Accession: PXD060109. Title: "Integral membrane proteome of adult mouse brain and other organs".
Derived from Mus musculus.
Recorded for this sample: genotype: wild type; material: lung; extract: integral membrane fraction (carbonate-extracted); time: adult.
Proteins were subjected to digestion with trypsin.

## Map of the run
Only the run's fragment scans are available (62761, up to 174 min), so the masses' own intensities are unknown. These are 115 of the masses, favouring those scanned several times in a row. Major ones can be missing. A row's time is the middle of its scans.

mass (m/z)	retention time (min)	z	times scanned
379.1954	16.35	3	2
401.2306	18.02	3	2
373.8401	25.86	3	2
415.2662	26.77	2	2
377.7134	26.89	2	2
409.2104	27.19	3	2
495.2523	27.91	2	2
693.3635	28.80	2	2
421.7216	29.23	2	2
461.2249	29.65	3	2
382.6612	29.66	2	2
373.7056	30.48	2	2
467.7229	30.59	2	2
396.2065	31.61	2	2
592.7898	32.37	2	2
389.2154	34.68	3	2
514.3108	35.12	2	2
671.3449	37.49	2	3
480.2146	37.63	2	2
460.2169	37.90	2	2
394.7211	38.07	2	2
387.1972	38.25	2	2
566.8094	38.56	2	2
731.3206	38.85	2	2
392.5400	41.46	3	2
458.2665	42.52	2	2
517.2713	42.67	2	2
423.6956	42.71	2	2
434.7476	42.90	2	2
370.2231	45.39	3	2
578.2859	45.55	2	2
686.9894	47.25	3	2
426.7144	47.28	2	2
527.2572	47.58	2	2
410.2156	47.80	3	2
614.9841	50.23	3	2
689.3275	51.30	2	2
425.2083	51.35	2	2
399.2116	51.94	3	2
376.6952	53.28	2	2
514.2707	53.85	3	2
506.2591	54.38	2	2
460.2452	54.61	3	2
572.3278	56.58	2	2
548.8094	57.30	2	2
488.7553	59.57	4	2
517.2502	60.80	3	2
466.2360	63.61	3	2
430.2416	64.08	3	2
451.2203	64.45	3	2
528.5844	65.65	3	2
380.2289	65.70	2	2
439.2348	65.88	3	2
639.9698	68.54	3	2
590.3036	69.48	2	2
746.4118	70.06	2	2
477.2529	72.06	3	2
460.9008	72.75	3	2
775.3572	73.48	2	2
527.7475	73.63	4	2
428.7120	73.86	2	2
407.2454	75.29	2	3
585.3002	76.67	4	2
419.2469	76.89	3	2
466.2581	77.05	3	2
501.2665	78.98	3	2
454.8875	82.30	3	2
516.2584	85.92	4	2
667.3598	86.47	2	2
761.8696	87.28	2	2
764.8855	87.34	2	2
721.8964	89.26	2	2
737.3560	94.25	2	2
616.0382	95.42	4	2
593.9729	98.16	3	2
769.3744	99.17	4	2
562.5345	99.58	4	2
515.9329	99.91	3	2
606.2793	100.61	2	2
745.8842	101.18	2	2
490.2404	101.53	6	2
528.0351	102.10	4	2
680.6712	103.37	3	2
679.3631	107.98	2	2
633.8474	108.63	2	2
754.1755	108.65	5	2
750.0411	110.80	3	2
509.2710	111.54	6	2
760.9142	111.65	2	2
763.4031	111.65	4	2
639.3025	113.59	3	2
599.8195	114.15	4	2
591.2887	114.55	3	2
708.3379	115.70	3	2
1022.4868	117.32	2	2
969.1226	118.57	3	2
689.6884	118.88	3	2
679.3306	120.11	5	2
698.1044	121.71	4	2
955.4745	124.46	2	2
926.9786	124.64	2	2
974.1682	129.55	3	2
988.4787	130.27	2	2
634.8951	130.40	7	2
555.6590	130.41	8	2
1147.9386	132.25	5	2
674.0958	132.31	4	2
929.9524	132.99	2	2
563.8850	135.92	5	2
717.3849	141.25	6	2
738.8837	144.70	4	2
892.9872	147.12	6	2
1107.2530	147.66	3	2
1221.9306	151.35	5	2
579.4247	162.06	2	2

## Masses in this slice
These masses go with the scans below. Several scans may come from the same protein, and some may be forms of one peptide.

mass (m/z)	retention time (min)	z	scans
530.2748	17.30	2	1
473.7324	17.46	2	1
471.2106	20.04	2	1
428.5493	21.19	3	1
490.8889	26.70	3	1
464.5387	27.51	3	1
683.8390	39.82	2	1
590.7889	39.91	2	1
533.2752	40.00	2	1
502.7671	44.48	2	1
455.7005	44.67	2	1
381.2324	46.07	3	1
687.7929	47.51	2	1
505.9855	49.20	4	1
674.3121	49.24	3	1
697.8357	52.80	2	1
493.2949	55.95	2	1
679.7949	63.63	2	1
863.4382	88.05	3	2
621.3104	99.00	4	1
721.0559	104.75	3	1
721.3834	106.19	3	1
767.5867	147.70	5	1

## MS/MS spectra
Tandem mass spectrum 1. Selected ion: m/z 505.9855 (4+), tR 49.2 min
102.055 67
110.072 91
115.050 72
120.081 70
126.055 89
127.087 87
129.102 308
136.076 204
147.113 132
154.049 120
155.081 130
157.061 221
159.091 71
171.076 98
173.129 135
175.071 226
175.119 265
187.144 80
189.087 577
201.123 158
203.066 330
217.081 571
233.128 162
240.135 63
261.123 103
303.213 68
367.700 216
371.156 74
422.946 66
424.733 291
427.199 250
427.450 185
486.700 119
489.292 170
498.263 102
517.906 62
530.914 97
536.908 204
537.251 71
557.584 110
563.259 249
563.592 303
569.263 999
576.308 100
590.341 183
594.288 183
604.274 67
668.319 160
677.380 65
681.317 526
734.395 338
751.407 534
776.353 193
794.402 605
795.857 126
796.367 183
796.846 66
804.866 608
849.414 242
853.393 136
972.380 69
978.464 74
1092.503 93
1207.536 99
Identified fragments: 175.12 is y1 +R, 303.21 is y2 +K, 489.29 is y3 +W, 590.34 is y4 +T, 677.38 is y5 +S, 734.40 is y6 +G, 367.70 is y6^2+, 849.41 is y7 +D, 978.46 is y8 +E, 1092.50 is y9 +N, 1207.54 is y10 +D, 604.27 is y10^2+, 668.32 is y11^2+ +K, 776.35 is y13^2+ +SE, 517.91 is y13^3+, 804.87 is y14^2+ +G, 536.91 is y14^3+, 853.39 is y15^2+ +P, 569.26 is y15^3+, 427.20 is y15^4+, 203.07 is b2 +SD, 795.86 is y14-H2O^2+, 175.07 is a2, 127.09 is internal PG-CO, 155.08 is internal PG, 171.08 is internal ST-H2O, 189.09 is internal ST, 217.08 is internal SE, 371.16 is internal PGSE, 102.06 is immonium E, 159.09 is immonium W, 427.45 is y15^4+ M+1
Plausible peptides:
1. SDLPGSEKDNEDGSTWKR: 99%
From: Na(+)/H(+) exchange regulatory cofactor NHE-RF2 (Nherf2, Q9JHL1)

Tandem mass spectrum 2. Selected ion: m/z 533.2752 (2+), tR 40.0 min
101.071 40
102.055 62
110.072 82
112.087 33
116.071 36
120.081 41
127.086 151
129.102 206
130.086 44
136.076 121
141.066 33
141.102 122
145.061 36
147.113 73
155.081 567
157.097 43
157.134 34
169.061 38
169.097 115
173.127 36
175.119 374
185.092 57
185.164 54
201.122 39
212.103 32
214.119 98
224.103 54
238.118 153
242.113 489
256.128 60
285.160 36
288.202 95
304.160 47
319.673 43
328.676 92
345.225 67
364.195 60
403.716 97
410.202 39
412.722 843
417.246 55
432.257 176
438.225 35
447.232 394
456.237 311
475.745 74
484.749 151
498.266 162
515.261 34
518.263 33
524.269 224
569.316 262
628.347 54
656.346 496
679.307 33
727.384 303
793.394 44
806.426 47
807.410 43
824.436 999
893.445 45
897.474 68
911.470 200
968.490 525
Identified fragments: 175.12 is y1 +R, 288.20 is y2 +L, 345.23 is y3 +G, 432.26 is y4 +S, 569.32 is y5 +H, 285.16 is y5^2+, 656.35 is y6 +S, 328.68 is y6^2+, 727.38 is y7 +A, 364.20 is y7^2+, 824.44 is y8 +P, 412.72 is y8^2+, 911.47 is y9 +S, 456.24 is y9^2+, 968.49 is y10 +G, 484.75 is y10^2+, 155.08 is b2 +PG, 242.11 is b3 +S, 410.20 is b5 +PA, 319.67 is y6-H2O^2+, 806.43 is y8-H2O, 807.41 is y8-NH3, 403.72 is y8-H2O^2+, 447.23 is y9-H2O^2+, 475.75 is y10-H2O^2+, 224.10 is b3-H2O, 127.09 is a2, 214.12 is a3, 524.27 is parent-H2O^2+, 141.10 is internal PA-CO, 145.06 is internal GS, 157.10 is internal SP-CO, 169.10 is internal PA, 185.09 is internal SP, 238.12 is internal SPA-H2O, 256.13 is internal SPA, 110.07 is immonium H, 112.09 is immonium R-NH3
Plausible peptides:
1. PGSPASHSGLR: 99%
From: Na(+)/H(+) exchange regulatory cofactor NHE-RF2 (Nherf2, Q9JHL1)

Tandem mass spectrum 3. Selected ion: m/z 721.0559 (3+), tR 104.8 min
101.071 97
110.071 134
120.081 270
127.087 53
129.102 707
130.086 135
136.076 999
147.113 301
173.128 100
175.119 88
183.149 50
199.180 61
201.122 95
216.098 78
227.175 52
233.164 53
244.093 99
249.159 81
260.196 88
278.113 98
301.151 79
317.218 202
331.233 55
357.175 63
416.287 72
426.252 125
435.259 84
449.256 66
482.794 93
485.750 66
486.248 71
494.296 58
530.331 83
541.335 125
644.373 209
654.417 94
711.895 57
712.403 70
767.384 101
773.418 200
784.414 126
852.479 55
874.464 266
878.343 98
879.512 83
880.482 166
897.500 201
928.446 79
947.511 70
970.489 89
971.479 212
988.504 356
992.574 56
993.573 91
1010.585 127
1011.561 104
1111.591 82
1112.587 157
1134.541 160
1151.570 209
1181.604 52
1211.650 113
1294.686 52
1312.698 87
Identified fragments: 147.11 is y1 +K, 260.20 is y2 +L, 317.22 is y3 +G, 416.29 is y4 +V, 530.33 is y5 +N, 644.37 is y6 +N, 773.42 is y7 +E, 874.46 is y8 +T, 988.50 is y9 +N, 1151.57 is y10 +Y, 244.09 is b2 +QD, 357.18 is b3 +L, 784.41 is b7, 897.50 is b8 +L, 449.26 is b8^2+, 1010.59 is b9 +L, 129.10 is y1-H2O, 130.09 is y1-NH3, 970.49 is y9-H2O, 971.48 is y9-NH3, 485.75 is y9-H2O^2+, 486.25 is y9-NH3^2+, 1134.54 is y10-NH3, 767.38 is b7-NH3, 880.48 is b8-NH3, 992.57 is b9-H2O, 101.07 is a1, 216.10 is a2, 199.18 is internal LL-CO, 227.18 is internal LL, 278.11 is internal YN, 136.08 is immonium Y
Plausible peptides:
1. QDLKEGLLLYNTENNVGLK: 99%
From: Tetraspanin-9 (Tspan9, Q8BJU2)

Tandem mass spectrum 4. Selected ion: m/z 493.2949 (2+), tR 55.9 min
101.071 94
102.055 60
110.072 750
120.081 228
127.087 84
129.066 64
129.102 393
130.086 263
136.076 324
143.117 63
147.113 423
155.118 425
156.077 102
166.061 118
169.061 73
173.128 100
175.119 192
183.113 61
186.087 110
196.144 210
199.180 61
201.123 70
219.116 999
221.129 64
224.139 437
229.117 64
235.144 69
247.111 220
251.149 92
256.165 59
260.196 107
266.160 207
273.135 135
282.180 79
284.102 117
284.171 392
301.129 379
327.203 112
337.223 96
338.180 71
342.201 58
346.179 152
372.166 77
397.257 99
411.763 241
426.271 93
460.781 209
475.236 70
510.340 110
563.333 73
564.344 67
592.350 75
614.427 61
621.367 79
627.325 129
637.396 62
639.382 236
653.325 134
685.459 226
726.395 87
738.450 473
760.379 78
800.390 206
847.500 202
Identified fragments: 147.11 is y1 +K, 260.20 is y2 +I, 614.43 is y6, 685.46 is y7 +A, 411.76 is y8^2+ +H, 301.13 is b2 +YH, 372.17 is b3 +A, 627.33 is b6 +ALA, 726.40 is b7 +V, 129.10 is y1-H2O, 130.09 is y1-NH3, 273.14 is a2, 256.17 is internal AAL, 327.20 is internal AALA, 110.07 is immonium H, 136.08 is immonium Y
Plausible peptides:
1. YHAALAVIK: 99%
From: Peroxisomal membrane protein 4 (Pxmp4, Q9JJW0)
Probably co-isolated: M(+15.99)VVELLHK [z=2] - 247.11 is b2, 284.17 is y2, 346.18 is b3, 397.26 is y3, 510.34 is y4, 639.38 is y5, 738.45 is y6

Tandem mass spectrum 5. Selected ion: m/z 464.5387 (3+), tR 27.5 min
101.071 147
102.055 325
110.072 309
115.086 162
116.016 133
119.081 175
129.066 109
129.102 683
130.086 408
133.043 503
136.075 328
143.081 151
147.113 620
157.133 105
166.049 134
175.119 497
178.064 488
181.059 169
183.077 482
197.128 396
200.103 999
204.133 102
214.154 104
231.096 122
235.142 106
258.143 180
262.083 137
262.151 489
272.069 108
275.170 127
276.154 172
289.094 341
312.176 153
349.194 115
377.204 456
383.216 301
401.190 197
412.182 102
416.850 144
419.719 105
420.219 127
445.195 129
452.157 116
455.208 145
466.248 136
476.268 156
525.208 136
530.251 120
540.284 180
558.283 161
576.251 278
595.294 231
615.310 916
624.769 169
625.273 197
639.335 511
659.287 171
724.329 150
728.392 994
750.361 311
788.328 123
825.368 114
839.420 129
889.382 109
Identified fragments: 175.12 is y1 +R, 312.18 is y2 +H, 383.22 is y3 +A, 530.25 is y4 +M(+15.99), 659.29 is y5 +E, 788.33 is y6 +E, 889.38 is y7 +T, 445.20 is y7^2+, 525.21 is y8^2+ +C(+57.02), 466.25 is y4-CH4SO, 595.29 is y5-CH4SO, 101.07 is a1, 214.15 is a2, 102.06 is immonium E, 110.07 is immonium H, 133.04 is immonium C(cam)
Plausible peptides:
1. QLTC(+57.02)TEEM(+15.99)AHR: 90%
From: Na(+)/H(+) exchange regulatory cofactor NHE-RF2 (Nherf2, Q9JHL1)
Probably co-isolated: C(+57.02)QYVTEK [z=2] - 147.11 is y1, 276.15 is y2, 289.09 is b2, 377.20 is y3, 452.16 is b3, 476.27 is y4, 639.34 is y5

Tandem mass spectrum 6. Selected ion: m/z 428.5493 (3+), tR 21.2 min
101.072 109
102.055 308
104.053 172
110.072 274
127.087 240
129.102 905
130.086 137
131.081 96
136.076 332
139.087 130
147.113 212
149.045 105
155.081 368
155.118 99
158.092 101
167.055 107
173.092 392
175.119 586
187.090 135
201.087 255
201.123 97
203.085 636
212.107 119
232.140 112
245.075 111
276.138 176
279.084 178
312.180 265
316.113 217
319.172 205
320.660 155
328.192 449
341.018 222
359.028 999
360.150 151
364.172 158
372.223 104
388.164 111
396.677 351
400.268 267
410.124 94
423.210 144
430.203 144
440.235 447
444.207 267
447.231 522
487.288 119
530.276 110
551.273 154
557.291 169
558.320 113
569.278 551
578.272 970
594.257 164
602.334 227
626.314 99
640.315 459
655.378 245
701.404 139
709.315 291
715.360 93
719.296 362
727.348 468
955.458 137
Identified fragments: 175.12 is y1 +R, 312.18 is y2 +H, 440.24 is y3 +Q, 569.28 is y4 +E, 640.32 is y5 +A, 320.66 is y5^2+, 727.35 is y6 +S, 364.17 is y6^2+, 955.46 is y8 +DL, 578.27 is y10^2+ +AE, 444.21 is b4, 557.29 is b5 +L, 715.36 is b7 +SA, 158.09 is y1-NH3, 423.21 is y3-NH3, 212.11 is y3-NH3^2+, 551.27 is y4-H2O, 276.14 is y4-H2O^2+, 626.31 is b6-H2O, 316.11 is internal AED, 101.07 is immonium Q, 102.06 is immonium E, 110.07 is immonium H
Plausible peptides:
1. KAEDLSAEQHR: 99%
From: Membrane-bound glycerophospholipid O-acyltransferase 1 (Mboat1, Q8BH98)
Probably co-isolated: M(+15.99)MMQSGR [z=2] - 232.14 is y2, 279.08 is b2, 319.17 is y3, 410.12 is b3, 447.23 is y4, 709.32 is y6

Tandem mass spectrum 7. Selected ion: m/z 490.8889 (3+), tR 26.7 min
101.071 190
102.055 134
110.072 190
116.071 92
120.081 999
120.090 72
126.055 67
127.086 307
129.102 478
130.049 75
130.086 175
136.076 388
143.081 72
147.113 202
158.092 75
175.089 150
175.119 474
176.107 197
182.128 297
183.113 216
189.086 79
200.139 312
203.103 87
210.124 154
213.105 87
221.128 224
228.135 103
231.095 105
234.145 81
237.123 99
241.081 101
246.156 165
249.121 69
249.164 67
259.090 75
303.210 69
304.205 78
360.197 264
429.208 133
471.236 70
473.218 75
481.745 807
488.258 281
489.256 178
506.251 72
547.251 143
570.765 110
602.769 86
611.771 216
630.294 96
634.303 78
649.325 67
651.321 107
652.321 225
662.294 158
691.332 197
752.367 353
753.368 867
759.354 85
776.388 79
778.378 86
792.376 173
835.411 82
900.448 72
Identified fragments: 175.12 is y1 +R, 303.21 is y2 +K, 835.41 is y6, 547.25 is y8^2+ +EE, 611.77 is y9^2+ +E, 662.29 is y10^2+ +T, 249.12 is b2 +FT, 158.09 is y1-NH3, 900.45 is y7-CH4SO, 602.77 is y9-H2O^2+, 630.29 is y10-CH4SO^2+, 221.13 is a2, 101.07 is immonium Q, 102.06 is immonium E, 120.08 is immonium F
Plausible peptides:
1. FTEEEEQQM(+15.99)KR: 99%
From: Proline dehydrogenase 1, mitochondrial (Prodh, Q9WU79)

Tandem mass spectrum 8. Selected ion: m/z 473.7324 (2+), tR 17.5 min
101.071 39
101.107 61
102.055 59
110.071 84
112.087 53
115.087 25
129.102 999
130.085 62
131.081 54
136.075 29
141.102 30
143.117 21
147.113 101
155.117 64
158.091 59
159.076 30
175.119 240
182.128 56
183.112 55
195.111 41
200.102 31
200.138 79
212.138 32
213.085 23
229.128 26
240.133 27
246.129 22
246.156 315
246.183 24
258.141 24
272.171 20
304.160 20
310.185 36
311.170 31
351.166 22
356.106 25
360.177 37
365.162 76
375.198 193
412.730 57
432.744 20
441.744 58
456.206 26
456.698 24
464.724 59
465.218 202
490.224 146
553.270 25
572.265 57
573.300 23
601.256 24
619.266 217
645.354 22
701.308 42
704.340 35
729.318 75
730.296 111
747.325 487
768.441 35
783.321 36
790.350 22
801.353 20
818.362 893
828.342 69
Identified fragments: 175.12 is y1 +R, 246.16 is y2 +A, 375.20 is y3 +E, 490.22 is y4 +D, 619.27 is y5 +E, 747.33 is y6 +Q, 818.36 is y7 +A, 200.14 is b2 +KA, 572.27 is b5 +QED, 701.31 is b6 +E, 158.09 is y1-NH3, 601.26 is y5-H2O, 729.32 is y6-H2O, 730.30 is y6-NH3, 365.16 is y6-H2O^2+, 182.13 is b2-H2O, 183.11 is b2-NH3, 310.19 is b3-H2O, 311.17 is b3-NH3, 101.11 is a1, 464.72 is parent-H2O^2+, 465.22 is parent-NH3^2+, 200.10 is internal AQ, 101.07 is immonium Q, 102.06 is immonium E, 112.09 is immonium R-NH3
Plausible peptides:
1. KAQEDEAR: 99%
From: Na(+)/H(+) exchange regulatory cofactor NHE-RF2 (Nherf2, Q9JHL1)

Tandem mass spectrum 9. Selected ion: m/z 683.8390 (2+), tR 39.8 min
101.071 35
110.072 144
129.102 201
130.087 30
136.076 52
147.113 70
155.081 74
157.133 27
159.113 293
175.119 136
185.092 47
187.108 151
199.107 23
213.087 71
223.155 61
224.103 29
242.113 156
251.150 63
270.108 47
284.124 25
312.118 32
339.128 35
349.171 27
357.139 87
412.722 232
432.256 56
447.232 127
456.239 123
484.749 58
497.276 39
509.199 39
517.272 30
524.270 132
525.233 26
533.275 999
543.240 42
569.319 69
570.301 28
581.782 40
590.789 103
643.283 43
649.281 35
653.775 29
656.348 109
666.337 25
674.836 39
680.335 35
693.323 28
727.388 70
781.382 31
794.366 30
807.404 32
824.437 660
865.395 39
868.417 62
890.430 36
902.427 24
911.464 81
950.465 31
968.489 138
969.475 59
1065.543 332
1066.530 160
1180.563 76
Compared with scan 2, this peptide measures about 301.13 Da heavier. The peaks in common include scan 2's y6, y7, y8, y8^2+, y9, y9^2+, y10 and y10^2+. Moved by the same mass: that scan's b3 to 543.24 (b6 here).
Identified fragments: 175.12 is y1 +R, 432.26 is y4 +SGL, 569.32 is y5 +H, 656.35 is y6 +S, 727.39 is y7 +A, 824.44 is y8 +P, 412.72 is y8^2+, 911.46 is y9 +S, 456.24 is y9^2+, 968.49 is y10 +G, 484.75 is y10^2+, 1065.54 is y11 +P, 533.28 is y11^2+, 1180.56 is y12 +D, 590.79 is y12^2+, 187.11 is b2 +SV, 543.24 is b6, 807.40 is y8-NH3, 447.23 is y9-H2O^2+, 524.27 is y11-H2O^2+, 581.78 is y12-H2O^2+, 284.12 is b3-H2O, 525.23 is b6-H2O, 693.32 is b8-H2O, 159.11 is a2, 674.84 is parent-H2O^2+, 155.08 is internal PG, 185.09 is internal SP, 213.09 is internal DP, 224.10 is internal PGS-H2O, 242.11 is internal PGS, 270.11 is internal DPG, 357.14 is internal DPGS, 110.07 is immonium H
Plausible peptides:
1. SVDPGSPASHSGLR: 99%
From: Na(+)/H(+) exchange regulatory cofactor NHE-RF2 (Nherf2, Q9JHL1)

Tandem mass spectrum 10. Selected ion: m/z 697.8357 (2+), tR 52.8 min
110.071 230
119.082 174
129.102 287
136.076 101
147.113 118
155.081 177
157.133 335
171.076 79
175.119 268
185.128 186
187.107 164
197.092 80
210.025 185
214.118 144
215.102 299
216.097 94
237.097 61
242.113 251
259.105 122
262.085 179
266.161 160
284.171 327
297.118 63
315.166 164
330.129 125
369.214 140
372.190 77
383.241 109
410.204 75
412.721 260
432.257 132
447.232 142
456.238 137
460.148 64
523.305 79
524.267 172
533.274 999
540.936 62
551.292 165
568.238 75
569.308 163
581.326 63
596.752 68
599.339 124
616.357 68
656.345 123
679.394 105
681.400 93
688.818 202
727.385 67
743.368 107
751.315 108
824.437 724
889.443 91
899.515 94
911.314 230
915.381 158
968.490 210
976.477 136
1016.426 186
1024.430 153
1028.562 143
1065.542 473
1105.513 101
Compared with scan 9, this peptide measures about 27.99 Da heavier. The peaks in common include scan 9's y6, y7, y8, y8^2+, y9^2+, y10, y11 and y11^2+. Shifted by that mass: scan 9's b2 to 215.10.
Identified fragments: 175.12 is y1 +R, 432.26 is y4 +SGL, 656.35 is y6 +SH, 727.39 is y7 +A, 824.44 is y8 +P, 412.72 is y8^2+, 456.24 is y9^2+ +S, 968.49 is y10 +G, 1065.54 is y11 +P, 533.27 is y11^2+, 215.10 is b2 +(+27.99)-SV, 330.13 is b3 +D, 447.23 is y9-H2O^2+, 524.27 is y11-H2O^2+, 197.09 is b2-H2O, 187.11 is a2, 155.08 is internal PG, 242.11 is internal PGS, 410.20 is internal PGSPA, 110.07 is immonium H
Plausible peptides:
1. (+27.99)-SVDPGSPASHSGLR: 85%
From: Na(+)/H(+) exchange regulatory cofactor NHE-RF2 (Nherf2, Q9JHL1)

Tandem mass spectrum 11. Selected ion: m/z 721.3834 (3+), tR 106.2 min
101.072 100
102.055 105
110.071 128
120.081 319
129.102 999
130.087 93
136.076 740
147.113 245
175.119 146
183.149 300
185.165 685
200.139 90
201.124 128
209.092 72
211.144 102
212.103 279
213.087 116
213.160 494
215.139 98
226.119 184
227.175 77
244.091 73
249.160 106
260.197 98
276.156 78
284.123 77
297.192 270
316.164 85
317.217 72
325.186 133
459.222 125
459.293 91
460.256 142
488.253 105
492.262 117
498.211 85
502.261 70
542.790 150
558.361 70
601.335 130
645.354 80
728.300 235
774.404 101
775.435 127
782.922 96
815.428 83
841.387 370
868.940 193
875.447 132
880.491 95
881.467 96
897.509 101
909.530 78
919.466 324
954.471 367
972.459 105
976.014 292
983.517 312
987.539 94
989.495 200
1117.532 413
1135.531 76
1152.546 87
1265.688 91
Compared with scan 3, this peptide measures about 0.98 Da heavier. The peaks in common include scan 3's b2, b8, y1, y2 and y3. Shifted by that mass: scan 3's y6 to 645.35, y7 to 774.40, y8 to 875.45, y9 to 989.50, y10 to 1152.55.
Identified fragments: 147.11 is y1 +K, 260.20 is y2 +L, 317.22 is y3 +G, 645.35 is y6 +N(+0.98)NV, 774.40 is y7 +E, 875.45 is y8 +T, 989.50 is y9 +N, 1152.55 is y10 +Y, 244.09 is b2 +QD, 897.51 is b8, 129.10 is y1-H2O, 130.09 is y1-NH3, 972.46 is y9-NH3, 1135.53 is y10-NH3, 880.49 is b8-NH3, 101.07 is a1, 102.06 is immonium E, 136.08 is immonium Y
Plausible peptides:
1. QDLKEGLLLYNTEN(+0.98)NVGLK: 55%
2. QDLKEGLLLYNTENN(+0.98)VGLK: 45%
Same sequence; the site is what is uncertain.
From: Tetraspanin-9 (Tspan9, Q8BJU2)

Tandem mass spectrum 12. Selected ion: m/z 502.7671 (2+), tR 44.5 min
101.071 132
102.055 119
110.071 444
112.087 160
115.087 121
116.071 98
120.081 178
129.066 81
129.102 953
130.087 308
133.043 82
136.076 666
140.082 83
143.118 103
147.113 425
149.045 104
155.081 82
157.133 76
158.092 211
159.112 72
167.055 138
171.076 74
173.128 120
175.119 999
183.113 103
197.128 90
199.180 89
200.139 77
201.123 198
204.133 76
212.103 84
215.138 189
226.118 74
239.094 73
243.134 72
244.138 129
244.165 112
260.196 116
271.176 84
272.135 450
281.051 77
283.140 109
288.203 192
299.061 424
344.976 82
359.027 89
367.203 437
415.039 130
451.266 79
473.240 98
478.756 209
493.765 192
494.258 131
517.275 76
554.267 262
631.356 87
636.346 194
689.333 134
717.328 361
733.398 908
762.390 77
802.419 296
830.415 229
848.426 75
Identified fragments: 175.12 is y1 +R, 288.20 is y2 +I, 451.27 is y3 +Y, 636.35 is y5 +GQ, 733.40 is y6 +P, 367.20 is y6^2+, 272.14 is b2 +(+27.99)-SR, 554.27 is b5 +PGQ, 717.33 is b6 +Y, 830.42 is b7 +I, 158.09 is y1-NH3, 271.18 is y2-NH3, 244.14 is a2, 689.33 is a6, 802.42 is a7, 493.77 is parent-H2O^2+, 494.26 is parent-NH3^2+, 155.08 is internal PG, 283.14 is internal PGQ, 101.07 is immonium Q, 112.09 is immonium R-NH3, 136.08 is immonium Y
Plausible peptides:
1. (+27.99)-SRPGQYIR: 75%
2. S(+27.99)RPGQYIR: 5%
Same sequence; the site is what is uncertain.
From: Na(+)/H(+) exchange regulatory cofactor NHE-RF2 (Nherf2, Q9JHL1)

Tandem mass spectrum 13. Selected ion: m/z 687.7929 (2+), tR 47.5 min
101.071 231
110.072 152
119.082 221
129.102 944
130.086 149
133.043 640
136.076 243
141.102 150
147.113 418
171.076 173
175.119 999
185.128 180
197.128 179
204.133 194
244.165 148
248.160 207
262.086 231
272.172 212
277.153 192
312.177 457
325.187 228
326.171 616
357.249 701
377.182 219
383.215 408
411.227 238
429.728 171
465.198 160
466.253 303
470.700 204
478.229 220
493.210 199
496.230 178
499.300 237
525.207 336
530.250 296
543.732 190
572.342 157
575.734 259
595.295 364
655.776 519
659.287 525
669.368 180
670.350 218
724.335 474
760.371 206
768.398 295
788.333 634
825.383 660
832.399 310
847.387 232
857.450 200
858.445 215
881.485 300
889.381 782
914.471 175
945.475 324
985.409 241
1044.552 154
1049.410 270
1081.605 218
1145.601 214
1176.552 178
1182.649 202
Compared with scan 5, the neutral mass is about 17.02 Da lighter. Recurring here: that scan's y1, y2, y3, y4, y5, y6, y7 and y8^2+.
Identified fragments: 175.12 is y1 +R, 312.18 is y2 +H, 383.22 is y3 +A, 530.25 is y4 +M(+15.99), 659.29 is y5 +E, 788.33 is y6 +E, 889.38 is y7 +T, 1049.41 is y8 +C(+57.02), 525.21 is y8^2+, 575.73 is y9^2+ +T, 326.17 is b3 +(-17.03)-QLT, 466.25 is y4-CH4SO, 595.30 is y5-CH4SO, 724.34 is y6-CH4SO, 825.38 is y7-CH4SO, 985.41 is y8-CH4SO, 493.21 is y8-CH4SO^2+, 543.73 is y9-CH4SO^2+, 197.13 is a2, 101.07 is immonium Q, 110.07 is immonium H, 133.04 is immonium C(cam)
Plausible peptides:
1. (-17.03)-QLTC(+57.02)TEEM(+15.99)AHR: 99%
From: Na(+)/H(+) exchange regulatory cofactor NHE-RF2 (Nherf2, Q9JHL1)
Probably co-isolated: KTTVLAM(+15.99)DQVPR [z=2] - 272.17 is y2, 499.30 is y4, 832.40 is y7, 945.48 is y8, 1044.55 is y9, 1145.60 is y10

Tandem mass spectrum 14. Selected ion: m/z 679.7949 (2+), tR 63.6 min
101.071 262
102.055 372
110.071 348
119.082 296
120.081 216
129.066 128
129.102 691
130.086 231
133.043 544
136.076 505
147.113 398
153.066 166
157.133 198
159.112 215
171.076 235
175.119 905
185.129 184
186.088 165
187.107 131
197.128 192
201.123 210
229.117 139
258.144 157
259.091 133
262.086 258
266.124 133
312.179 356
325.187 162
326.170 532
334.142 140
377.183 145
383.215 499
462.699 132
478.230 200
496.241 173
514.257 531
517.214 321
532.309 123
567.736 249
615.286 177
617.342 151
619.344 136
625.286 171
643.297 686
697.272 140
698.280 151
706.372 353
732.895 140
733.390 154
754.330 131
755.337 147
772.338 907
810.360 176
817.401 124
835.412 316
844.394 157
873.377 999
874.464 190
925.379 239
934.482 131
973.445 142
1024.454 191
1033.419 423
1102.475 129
Relative to scan 13, this peptide measures about 16.00 Da lighter. The peaks in common include scan 13's b3, y1, y2 and y3. Moved by the same mass: scan 13's y4 to 514.26, y5 to 643.30, y6 to 772.34, y7 to 873.38, y8 to 1033.42.
Identified fragments: 175.12 is y1 +R, 312.18 is y2 +H, 383.22 is y3 +A, 514.26 is y4 +M, 643.30 is y5 +E, 772.34 is y6 +E, 873.38 is y7 +T, 1033.42 is y8 +C(+57.02), 517.21 is y8^2+, 567.74 is y9^2+ +T, 326.17 is b3 +(-17.03)-QLT, 496.24 is y4-H2O, 625.29 is y5-H2O, 754.33 is y6-H2O, 698.28 is b6-H2O, 197.13 is a2, 259.09 is internal EE, 262.09 is internal TC(+57.02), 101.07 is immonium Q, 102.06 is immonium E, 110.07 is immonium H, 133.04 is immonium C(cam)
Plausible peptides:
1. (-17.03)-QLTC(+57.02)TEEMAHR: 99%
From: Na(+)/H(+) exchange regulatory cofactor NHE-RF2 (Nherf2, Q9JHL1)
Probably co-isolated: GHAYSVTGAEEVESSGSLQK [z=3] - 147.11 is y1, 266.12 is b3, 532.31 is y5, 615.29 is b6, 619.34 is y6, 706.37 is y7, 835.41 is y8, 844.39 is b9, 934.48 is y9, 1102.48 is b11

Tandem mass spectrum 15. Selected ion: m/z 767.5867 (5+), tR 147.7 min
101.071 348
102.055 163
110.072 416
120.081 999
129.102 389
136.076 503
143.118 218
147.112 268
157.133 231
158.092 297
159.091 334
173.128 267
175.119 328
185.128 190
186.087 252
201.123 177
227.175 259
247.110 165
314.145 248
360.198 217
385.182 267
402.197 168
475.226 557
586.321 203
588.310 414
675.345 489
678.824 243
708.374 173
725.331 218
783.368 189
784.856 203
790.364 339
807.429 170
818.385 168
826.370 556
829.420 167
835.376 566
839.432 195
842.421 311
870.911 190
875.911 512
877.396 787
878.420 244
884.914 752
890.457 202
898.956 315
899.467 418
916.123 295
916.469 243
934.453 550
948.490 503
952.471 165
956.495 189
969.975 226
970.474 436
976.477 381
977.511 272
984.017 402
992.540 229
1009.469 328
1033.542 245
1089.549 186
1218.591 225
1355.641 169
Identified fragments: 175.12 is y1 +R, 360.20 is y3 +NA, 475.23 is y4 +D, 588.31 is y5 +L, 675.35 is y6 +S, 790.36 is y7 +D, 877.40 is y8 +S, 976.48 is y9 +V, 1089.55 is y10 +I, 1218.59 is y11 +E, 1355.64 is y12 +H, 842.42 is y15^2+ +NTI, 898.96 is y16^2+ +L, 948.49 is y17^2+ +V, 984.02 is y18^2+ +A, 1033.54 is y19^2+ +V, 186.09 is b2 +NA, 314.15 is b3 +Q, 385.18 is b4 +A, 784.86 is b15^2+, 835.38 is b16^2+ +T, 884.91 is b17^2+ +V, 934.45 is b18^2+ +V, 969.98 is b19^2+ +A, 890.46 is y16-NH3^2+, 826.37 is b16-H2O^2+, 875.91 is b17-H2O^2+, 158.09 is a2, 173.13 is internal TV-CO, 201.12 is internal TV, 101.07 is immonium Q, 102.06 is immonium E, 110.07 is immonium H, 970.47 is b19^2+ M+1
Plausible peptides:
1. NAQAPAHPSAHLEEDTVVAVLNTIHEIVSDSLDNAR: 99%
From: Splicing regulator ARVCF (Arvcf, P98203)

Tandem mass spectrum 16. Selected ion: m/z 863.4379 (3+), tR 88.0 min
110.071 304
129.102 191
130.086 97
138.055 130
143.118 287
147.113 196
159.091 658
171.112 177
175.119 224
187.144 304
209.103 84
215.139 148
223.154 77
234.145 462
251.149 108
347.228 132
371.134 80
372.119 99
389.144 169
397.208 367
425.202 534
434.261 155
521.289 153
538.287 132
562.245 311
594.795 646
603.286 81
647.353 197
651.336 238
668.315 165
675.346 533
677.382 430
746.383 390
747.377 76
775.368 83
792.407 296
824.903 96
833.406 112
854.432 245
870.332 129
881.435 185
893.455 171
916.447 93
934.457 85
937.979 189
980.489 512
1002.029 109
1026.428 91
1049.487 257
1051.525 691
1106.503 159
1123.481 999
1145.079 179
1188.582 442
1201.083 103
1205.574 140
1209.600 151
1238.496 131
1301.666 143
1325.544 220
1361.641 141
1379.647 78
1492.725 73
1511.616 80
Identified fragments: 175.12 is y1 +R, 668.32 is y10^2+, 775.37 is y12^2+ +VD, 824.90 is y13^2+ +V, 881.44 is y14^2+ +L, 937.98 is y15^2+ +L, 1002.03 is y16^2+ +Q, 1145.08 is y19^2+ +GQT, 1209.60 is y20^2+ +E, 171.11 is b2 +AV, 1201.08 is y20-NH3^2+, 143.12 is a2
Plausible peptides:
1. AVEGQTQLLVVDKETDEELC(+57.02)RR: 90%
From: Na(+)/H(+) exchange regulatory cofactor NHE-RF2 (Nherf2, Q9JHL1)
Probably co-isolated: TLWSDPGVQEC(+57.02)YDR [z=2] - 215.14 is b2, 1026.43 is y8, 1123.48 is y9, 1325.54 is y11, 1511.62 is y12

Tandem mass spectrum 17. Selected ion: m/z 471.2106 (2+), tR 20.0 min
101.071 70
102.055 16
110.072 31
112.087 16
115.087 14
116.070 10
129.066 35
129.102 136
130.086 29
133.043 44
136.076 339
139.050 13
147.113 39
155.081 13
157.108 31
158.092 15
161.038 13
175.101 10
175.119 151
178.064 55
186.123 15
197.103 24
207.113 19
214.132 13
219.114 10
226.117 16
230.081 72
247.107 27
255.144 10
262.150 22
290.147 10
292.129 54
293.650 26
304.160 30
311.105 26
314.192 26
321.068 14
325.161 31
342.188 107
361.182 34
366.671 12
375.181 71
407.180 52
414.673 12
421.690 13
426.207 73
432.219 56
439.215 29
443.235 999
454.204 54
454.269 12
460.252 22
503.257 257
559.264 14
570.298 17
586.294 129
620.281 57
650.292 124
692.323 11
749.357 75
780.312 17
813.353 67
Identified fragments: 175.12 is y1 +R, 304.16 is y2 +E, 432.22 is y3 +Q, 503.26 is y4 +A, 650.29 is y5 +M(+15.99), 813.35 is y6 +Y, 407.18 is y6^2+, 129.07 is b2 +GA, 292.13 is b3 +Y, 157.11 is y1-H2O, 158.09 is y1-NH3, 586.29 is y5-CH4SO, 749.36 is y6-CH4SO, 375.18 is y6-CH4SO^2+, 101.07 is a2, 102.06 is immonium E, 112.09 is immonium R-NH3, 136.08 is immonium Y
Plausible peptides:
1. GAYM(+15.99)AQER: 99%
From: Proline dehydrogenase 1, mitochondrial (Prodh, Q9WU79)
Probably co-isolated: C(+57.02)C(+57.02)C(+57.02)VADR [z=2] - 290.15 is y2, 321.07 is b2, 361.18 is y3, 460.25 is y4, 620.28 is y5, 780.31 is y6

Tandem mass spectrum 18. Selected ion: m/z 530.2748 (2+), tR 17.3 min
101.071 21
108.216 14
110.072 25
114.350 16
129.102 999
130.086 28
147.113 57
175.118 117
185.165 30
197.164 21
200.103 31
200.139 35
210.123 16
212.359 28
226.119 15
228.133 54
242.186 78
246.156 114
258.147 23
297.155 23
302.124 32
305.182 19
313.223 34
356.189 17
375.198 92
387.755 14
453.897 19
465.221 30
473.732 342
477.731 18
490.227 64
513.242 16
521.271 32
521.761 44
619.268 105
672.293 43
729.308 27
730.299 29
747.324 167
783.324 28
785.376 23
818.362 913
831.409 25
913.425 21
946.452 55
Relative to scan 8, the neutral mass is about 113.08 Da heavier. Shared peaks include scan 8's y1, y2, y3, y4, y5, y6 and y7. Moved by the same mass: that scan's b2 to 313.22 (b3 here).
Identified fragments: 175.12 is y1 +R, 246.16 is y2 +A, 375.20 is y3 +E, 490.23 is y4 +D, 619.27 is y5 +E, 747.32 is y6 +Q, 818.36 is y7 +A, 946.45 is y8 +K, 473.73 is y8^2+, 242.19 is b2 +IK, 313.22 is b3 +A, 729.31 is y6-H2O, 730.30 is y6-NH3, 465.22 is y8-NH3^2+, 521.27 is parent-H2O^2+, 521.76 is parent-NH3^2+, 200.10 is internal AQ, 200.14 is internal KA, 101.07 is immonium Q
Plausible peptides:
1. IKAQEDEAR: 99%
From: Na(+)/H(+) exchange regulatory cofactor NHE-RF2 (Nherf2, Q9JHL1)

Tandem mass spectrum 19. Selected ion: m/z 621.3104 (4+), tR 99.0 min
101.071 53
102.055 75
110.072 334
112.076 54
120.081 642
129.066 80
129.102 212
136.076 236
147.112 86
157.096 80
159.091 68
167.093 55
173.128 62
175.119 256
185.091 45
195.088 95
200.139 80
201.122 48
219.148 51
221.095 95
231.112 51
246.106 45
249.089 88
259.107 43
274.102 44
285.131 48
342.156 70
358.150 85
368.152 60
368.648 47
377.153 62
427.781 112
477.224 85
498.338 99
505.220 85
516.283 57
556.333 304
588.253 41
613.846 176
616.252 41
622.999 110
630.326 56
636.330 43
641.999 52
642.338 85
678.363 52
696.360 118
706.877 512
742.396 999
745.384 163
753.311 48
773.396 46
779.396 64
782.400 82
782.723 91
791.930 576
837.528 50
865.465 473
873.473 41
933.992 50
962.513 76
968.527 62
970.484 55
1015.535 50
Identified fragments: 175.12 is y1 +R, 498.34 is y4 +PLI, 427.78 is y7^2+ +SIR, 556.33 is y9^2+ +QE, 613.85 is y10^2+ +D, 678.36 is y11^2+ +E, 706.88 is y12^2+ +G, 742.40 is y13^2+ +A, 791.93 is y14^2+ +V, 865.47 is y15^2+ +F, 933.99 is y16^2+ +H, 623.00 is y16^3+, 962.51 is y17^2+ +G, 642.00 is y17^3+, 696.36 is y18^3+ +Y, 745.38 is y19^3+ +F, 249.09 is b2 +M(+15.99)T, 377.15 is b6^2+, 837.53 is y7-NH3, 185.09 is b2-CH4SO, 368.15 is b6-H2O^2+, 221.10 is a2, 129.07 is internal AG, 167.09 is internal GH-CO, 173.13 is internal SI-CO, 195.09 is internal GH, 201.12 is internal SI, 342.16 is internal GHF, 358.15 is internal YGH, 505.22 is internal FYGH, 101.07 is immonium Q, 102.06 is immonium E, 110.07 is immonium H, 120.08 is immonium F, 136.08 is immonium Y, 642.34 is y17^3+ M+1
Plausible peptides:
1. M(+15.99)TFYGHFVAGEDQESIRPLIR: 99%
From: Proline dehydrogenase 1, mitochondrial (Prodh, Q9WU79)

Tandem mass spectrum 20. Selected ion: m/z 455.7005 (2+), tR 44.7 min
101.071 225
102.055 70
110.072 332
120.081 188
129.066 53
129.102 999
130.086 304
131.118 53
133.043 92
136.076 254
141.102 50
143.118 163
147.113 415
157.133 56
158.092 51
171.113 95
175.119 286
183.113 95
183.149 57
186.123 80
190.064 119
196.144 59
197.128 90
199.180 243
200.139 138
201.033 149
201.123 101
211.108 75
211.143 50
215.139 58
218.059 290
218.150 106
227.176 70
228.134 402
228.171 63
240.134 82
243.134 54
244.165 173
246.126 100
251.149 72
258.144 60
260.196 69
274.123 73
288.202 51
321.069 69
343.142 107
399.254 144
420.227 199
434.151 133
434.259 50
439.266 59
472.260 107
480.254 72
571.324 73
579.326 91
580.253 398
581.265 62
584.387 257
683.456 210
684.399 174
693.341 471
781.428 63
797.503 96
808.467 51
Identified fragments: 147.11 is y1 +K, 260.20 is y2 +L, 420.23 is y3 +C(+57.02), 580.25 is y4 +C(+57.02), 693.34 is y5 +L, 218.06 is b2 +GC(+57.02), 129.10 is y1-H2O, 130.09 is y1-NH3, 190.06 is a2, 434.15 is internal C(+57.02)LC(+57.02), 133.04 is immonium C(cam)
Plausible peptides:
1. GC(+57.02)LC(+57.02)C(+57.02)LK: 99%
From: Tetraspanin-9 (Tspan9, Q8BJU2)

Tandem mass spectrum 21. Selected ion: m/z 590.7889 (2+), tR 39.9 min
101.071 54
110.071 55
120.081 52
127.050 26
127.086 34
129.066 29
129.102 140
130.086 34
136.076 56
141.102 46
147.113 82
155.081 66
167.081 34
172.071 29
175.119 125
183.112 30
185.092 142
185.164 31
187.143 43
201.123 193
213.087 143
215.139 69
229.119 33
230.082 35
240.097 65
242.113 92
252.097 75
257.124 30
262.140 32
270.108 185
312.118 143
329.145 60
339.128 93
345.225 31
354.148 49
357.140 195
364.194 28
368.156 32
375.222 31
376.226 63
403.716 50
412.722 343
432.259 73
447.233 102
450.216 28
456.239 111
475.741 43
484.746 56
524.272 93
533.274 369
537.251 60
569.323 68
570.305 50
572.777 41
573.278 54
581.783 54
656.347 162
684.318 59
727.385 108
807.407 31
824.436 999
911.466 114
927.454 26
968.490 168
Against scan 2, the neutral mass is about 115.03 Da heavier. Recurring here: that scan's y7, y7^2+, y8, y8^2+, y9, y9^2+, y10 and y10^2+. Moved by the same mass: scan 2's b2 to 270.11 (b3 here), b3 to 357.14 (b4 here).
Identified fragments: 175.12 is y1 +R, 345.23 is y3 +GL, 432.26 is y4 +S, 656.35 is y6 +SH, 727.39 is y7 +A, 364.19 is y7^2+, 824.44 is y8 +P, 412.72 is y8^2+, 911.47 is y9 +S, 456.24 is y9^2+, 968.49 is y10 +G, 484.75 is y10^2+, 533.27 is y11^2+ +P, 213.09 is b2 +DP, 270.11 is b3 +G, 357.14 is b4 +S, 807.41 is y8-NH3, 403.72 is y8-H2O^2+, 447.23 is y9-H2O^2+, 475.74 is y10-H2O^2+, 524.27 is y11-H2O^2+, 252.10 is b3-H2O, 339.13 is b4-H2O, 185.09 is a2, 242.11 is a3, 329.15 is a4, 581.78 is parent-H2O^2+, 127.09 is internal PG-CO, 155.08 is internal PG, 110.07 is immonium H
Plausible peptides:
1. DPGSPASHSGLR: 99%
From: Na(+)/H(+) exchange regulatory cofactor NHE-RF2 (Nherf2, Q9JHL1)

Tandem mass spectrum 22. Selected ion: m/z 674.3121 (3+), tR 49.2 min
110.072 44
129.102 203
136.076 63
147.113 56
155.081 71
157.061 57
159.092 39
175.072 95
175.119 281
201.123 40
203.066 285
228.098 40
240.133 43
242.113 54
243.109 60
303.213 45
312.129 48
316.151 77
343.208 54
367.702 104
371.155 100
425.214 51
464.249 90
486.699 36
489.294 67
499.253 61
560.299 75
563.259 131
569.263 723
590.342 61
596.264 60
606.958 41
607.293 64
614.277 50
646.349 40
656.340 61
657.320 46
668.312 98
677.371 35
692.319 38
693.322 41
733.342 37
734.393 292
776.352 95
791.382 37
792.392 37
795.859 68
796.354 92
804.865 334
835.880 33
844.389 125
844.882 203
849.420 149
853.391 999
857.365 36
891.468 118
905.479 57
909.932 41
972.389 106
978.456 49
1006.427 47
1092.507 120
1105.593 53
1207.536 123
The same neutral mass as scan 1, at another charge and at about the same time. The peaks in common include scan 1's y8, y9, y10, y11^2+, y13^2+, y14^2+, y15^2+ and y15^3+.
Identified fragments: 175.12 is y1 +R, 303.21 is y2 +K, 489.29 is y3 +W, 590.34 is y4 +T, 677.37 is y5 +S, 734.39 is y6 +G, 367.70 is y6^2+, 849.42 is y7 +D, 425.21 is y7^2+, 978.46 is y8 +E, 1092.51 is y9 +N, 1207.54 is y10 +D, 668.31 is y11^2+ +K, 776.35 is y13^2+ +SE, 804.87 is y14^2+ +G, 853.39 is y15^2+ +P, 569.26 is y15^3+, 909.93 is y16^2+ +L, 606.96 is y16^3+, 203.07 is b2 +SD, 316.15 is b3 +L, 795.86 is y14-H2O^2+, 796.35 is y14-NH3^2+, 844.39 is y15-H2O^2+, 844.88 is y15-NH3^2+, 175.07 is a2, 155.08 is internal PG, 242.11 is internal PGS, 371.16 is internal PGSE, 499.25 is internal PGSEK, 614.28 is internal PGSEKD, 159.09 is immonium W, 607.29 is y16^3+ M+1
Plausible peptides:
1. SDLPGSEKDNEDGSTWKR: 99%
From: Na(+)/H(+) exchange regulatory cofactor NHE-RF2 (Nherf2, Q9JHL1)

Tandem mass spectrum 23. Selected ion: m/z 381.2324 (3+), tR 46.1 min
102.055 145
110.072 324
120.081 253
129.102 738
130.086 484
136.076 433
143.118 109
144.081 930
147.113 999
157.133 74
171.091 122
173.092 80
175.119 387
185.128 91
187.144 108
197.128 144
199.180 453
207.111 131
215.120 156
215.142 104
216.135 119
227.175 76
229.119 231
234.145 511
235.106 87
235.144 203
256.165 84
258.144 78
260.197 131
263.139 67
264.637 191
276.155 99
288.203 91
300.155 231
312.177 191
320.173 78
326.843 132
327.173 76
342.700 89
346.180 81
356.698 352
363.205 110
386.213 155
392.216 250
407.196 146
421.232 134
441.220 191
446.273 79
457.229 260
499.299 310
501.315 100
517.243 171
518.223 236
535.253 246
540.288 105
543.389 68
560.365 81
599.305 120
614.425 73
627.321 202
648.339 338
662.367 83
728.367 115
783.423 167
Against scan 4, this peptide measures about 156.10 Da heavier. Shared peaks include scan 4's y1, y2 and y6. Shifted by that mass: scan 4's b2 to 457.23 (b3 here), b6 to 783.42 (b7 here).
Identified fragments: 147.11 is y1 +K, 260.20 is y2 +I, 543.39 is y5 +LAV, 614.43 is y6 +A, 320.17 is b2 +RY, 457.23 is b3 +H, 229.12 is b3^2+, 264.64 is b4^2+ +A, 599.31 is b5 +A, 300.16 is b5^2+, 356.70 is b6^2+ +L, 783.42 is b7 +A, 392.22 is b7^2+, 129.10 is y1-H2O, 130.09 is y1-NH3, 256.17 is internal AAL, 110.07 is immonium H, 136.08 is immonium Y
Plausible peptides:
1. RYHAALAVIK: 99%
From: Peroxisomal membrane protein 4 (Pxmp4, Q9JJW0)

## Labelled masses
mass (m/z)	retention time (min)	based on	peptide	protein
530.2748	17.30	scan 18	IKAQEDEAR	Nherf2
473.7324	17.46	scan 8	KAQEDEAR	Nherf2
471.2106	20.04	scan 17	GAYM(+15.99)AQER	Prodh
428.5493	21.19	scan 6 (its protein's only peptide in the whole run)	KAEDLSAEQHR	Mboat1 (rests on one peptide)
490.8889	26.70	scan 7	FTEEEEQQM(+15.99)KR	Prodh
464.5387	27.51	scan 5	QLTC(+57.02)TEEM(+15.99)AHR	Nherf2
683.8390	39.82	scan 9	SVDPGSPASHSGLR	Nherf2
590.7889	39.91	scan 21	DPGSPASHSGLR	Nherf2
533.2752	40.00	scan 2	PGSPASHSGLR	Nherf2
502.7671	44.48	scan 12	(+27.99)-SRPGQYIR (site uncertain)	Nherf2
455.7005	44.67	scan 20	GC(+57.02)LC(+57.02)C(+57.02)LK	Tspan9
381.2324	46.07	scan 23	RYHAALAVIK	Pxmp4
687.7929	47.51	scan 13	(-17.03)-QLTC(+57.02)TEEM(+15.99)AHR	Nherf2
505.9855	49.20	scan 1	SDLPGSEKDNEDGSTWKR	Nherf2
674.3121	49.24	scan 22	SDLPGSEKDNEDGSTWKR	Nherf2
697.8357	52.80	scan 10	(+27.99)-SVDPGSPASHSGLR	Nherf2
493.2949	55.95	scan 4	YHAALAVIK	Pxmp4
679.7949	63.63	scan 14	(-17.03)-QLTC(+57.02)TEEMAHR	Nherf2
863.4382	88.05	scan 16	AVEGQTQLLVVDKETDEELC(+57.02)RR	Nherf2
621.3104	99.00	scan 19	M(+15.99)TFYGHFVAGEDQESIRPLIR	Prodh
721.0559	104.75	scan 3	QDLKEGLLLYNTENNVGLK	Tspan9
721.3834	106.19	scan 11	QDLKEGLLLYNTEN(+0.98)NVGLK (site uncertain)	Tspan9
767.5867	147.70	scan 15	NAQAPAHPSAHLEEDTVVAVLNTIHEIVSDSLDNAR	Arvcf

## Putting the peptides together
- Scans 1, 2, 5, 8, 9, 10, 12, 13, 14, 16, 18, 21 and 22: 9 peptides of Na(+)/H(+) exchange regulatory cofactor NHE-RF2 (Nherf2, Q9JHL1). These scans cover residues 78-110, 170-191, 216-224 and 275-292 of its 337 residues.
- Scans 3, 11 and 20: 2 peptides of Tetraspanin-9 (Tspan9, Q8BJU2). These scans cover residues 4-10 and 117-135 of its 239 residues.
- Scans 4 and 23: 2 peptides of Peroxisomal membrane protein 4 (Pxmp4, Q9JJW0). These scans cover residues 22-31 of its 212 residues.
- Scans 7, 17 and 19: 3 peptides of Proline dehydrogenase 1, mitochondrial (Prodh, Q9WU79). These scans cover residues 110-130, 347-357 and 443-450 of its 599 residues.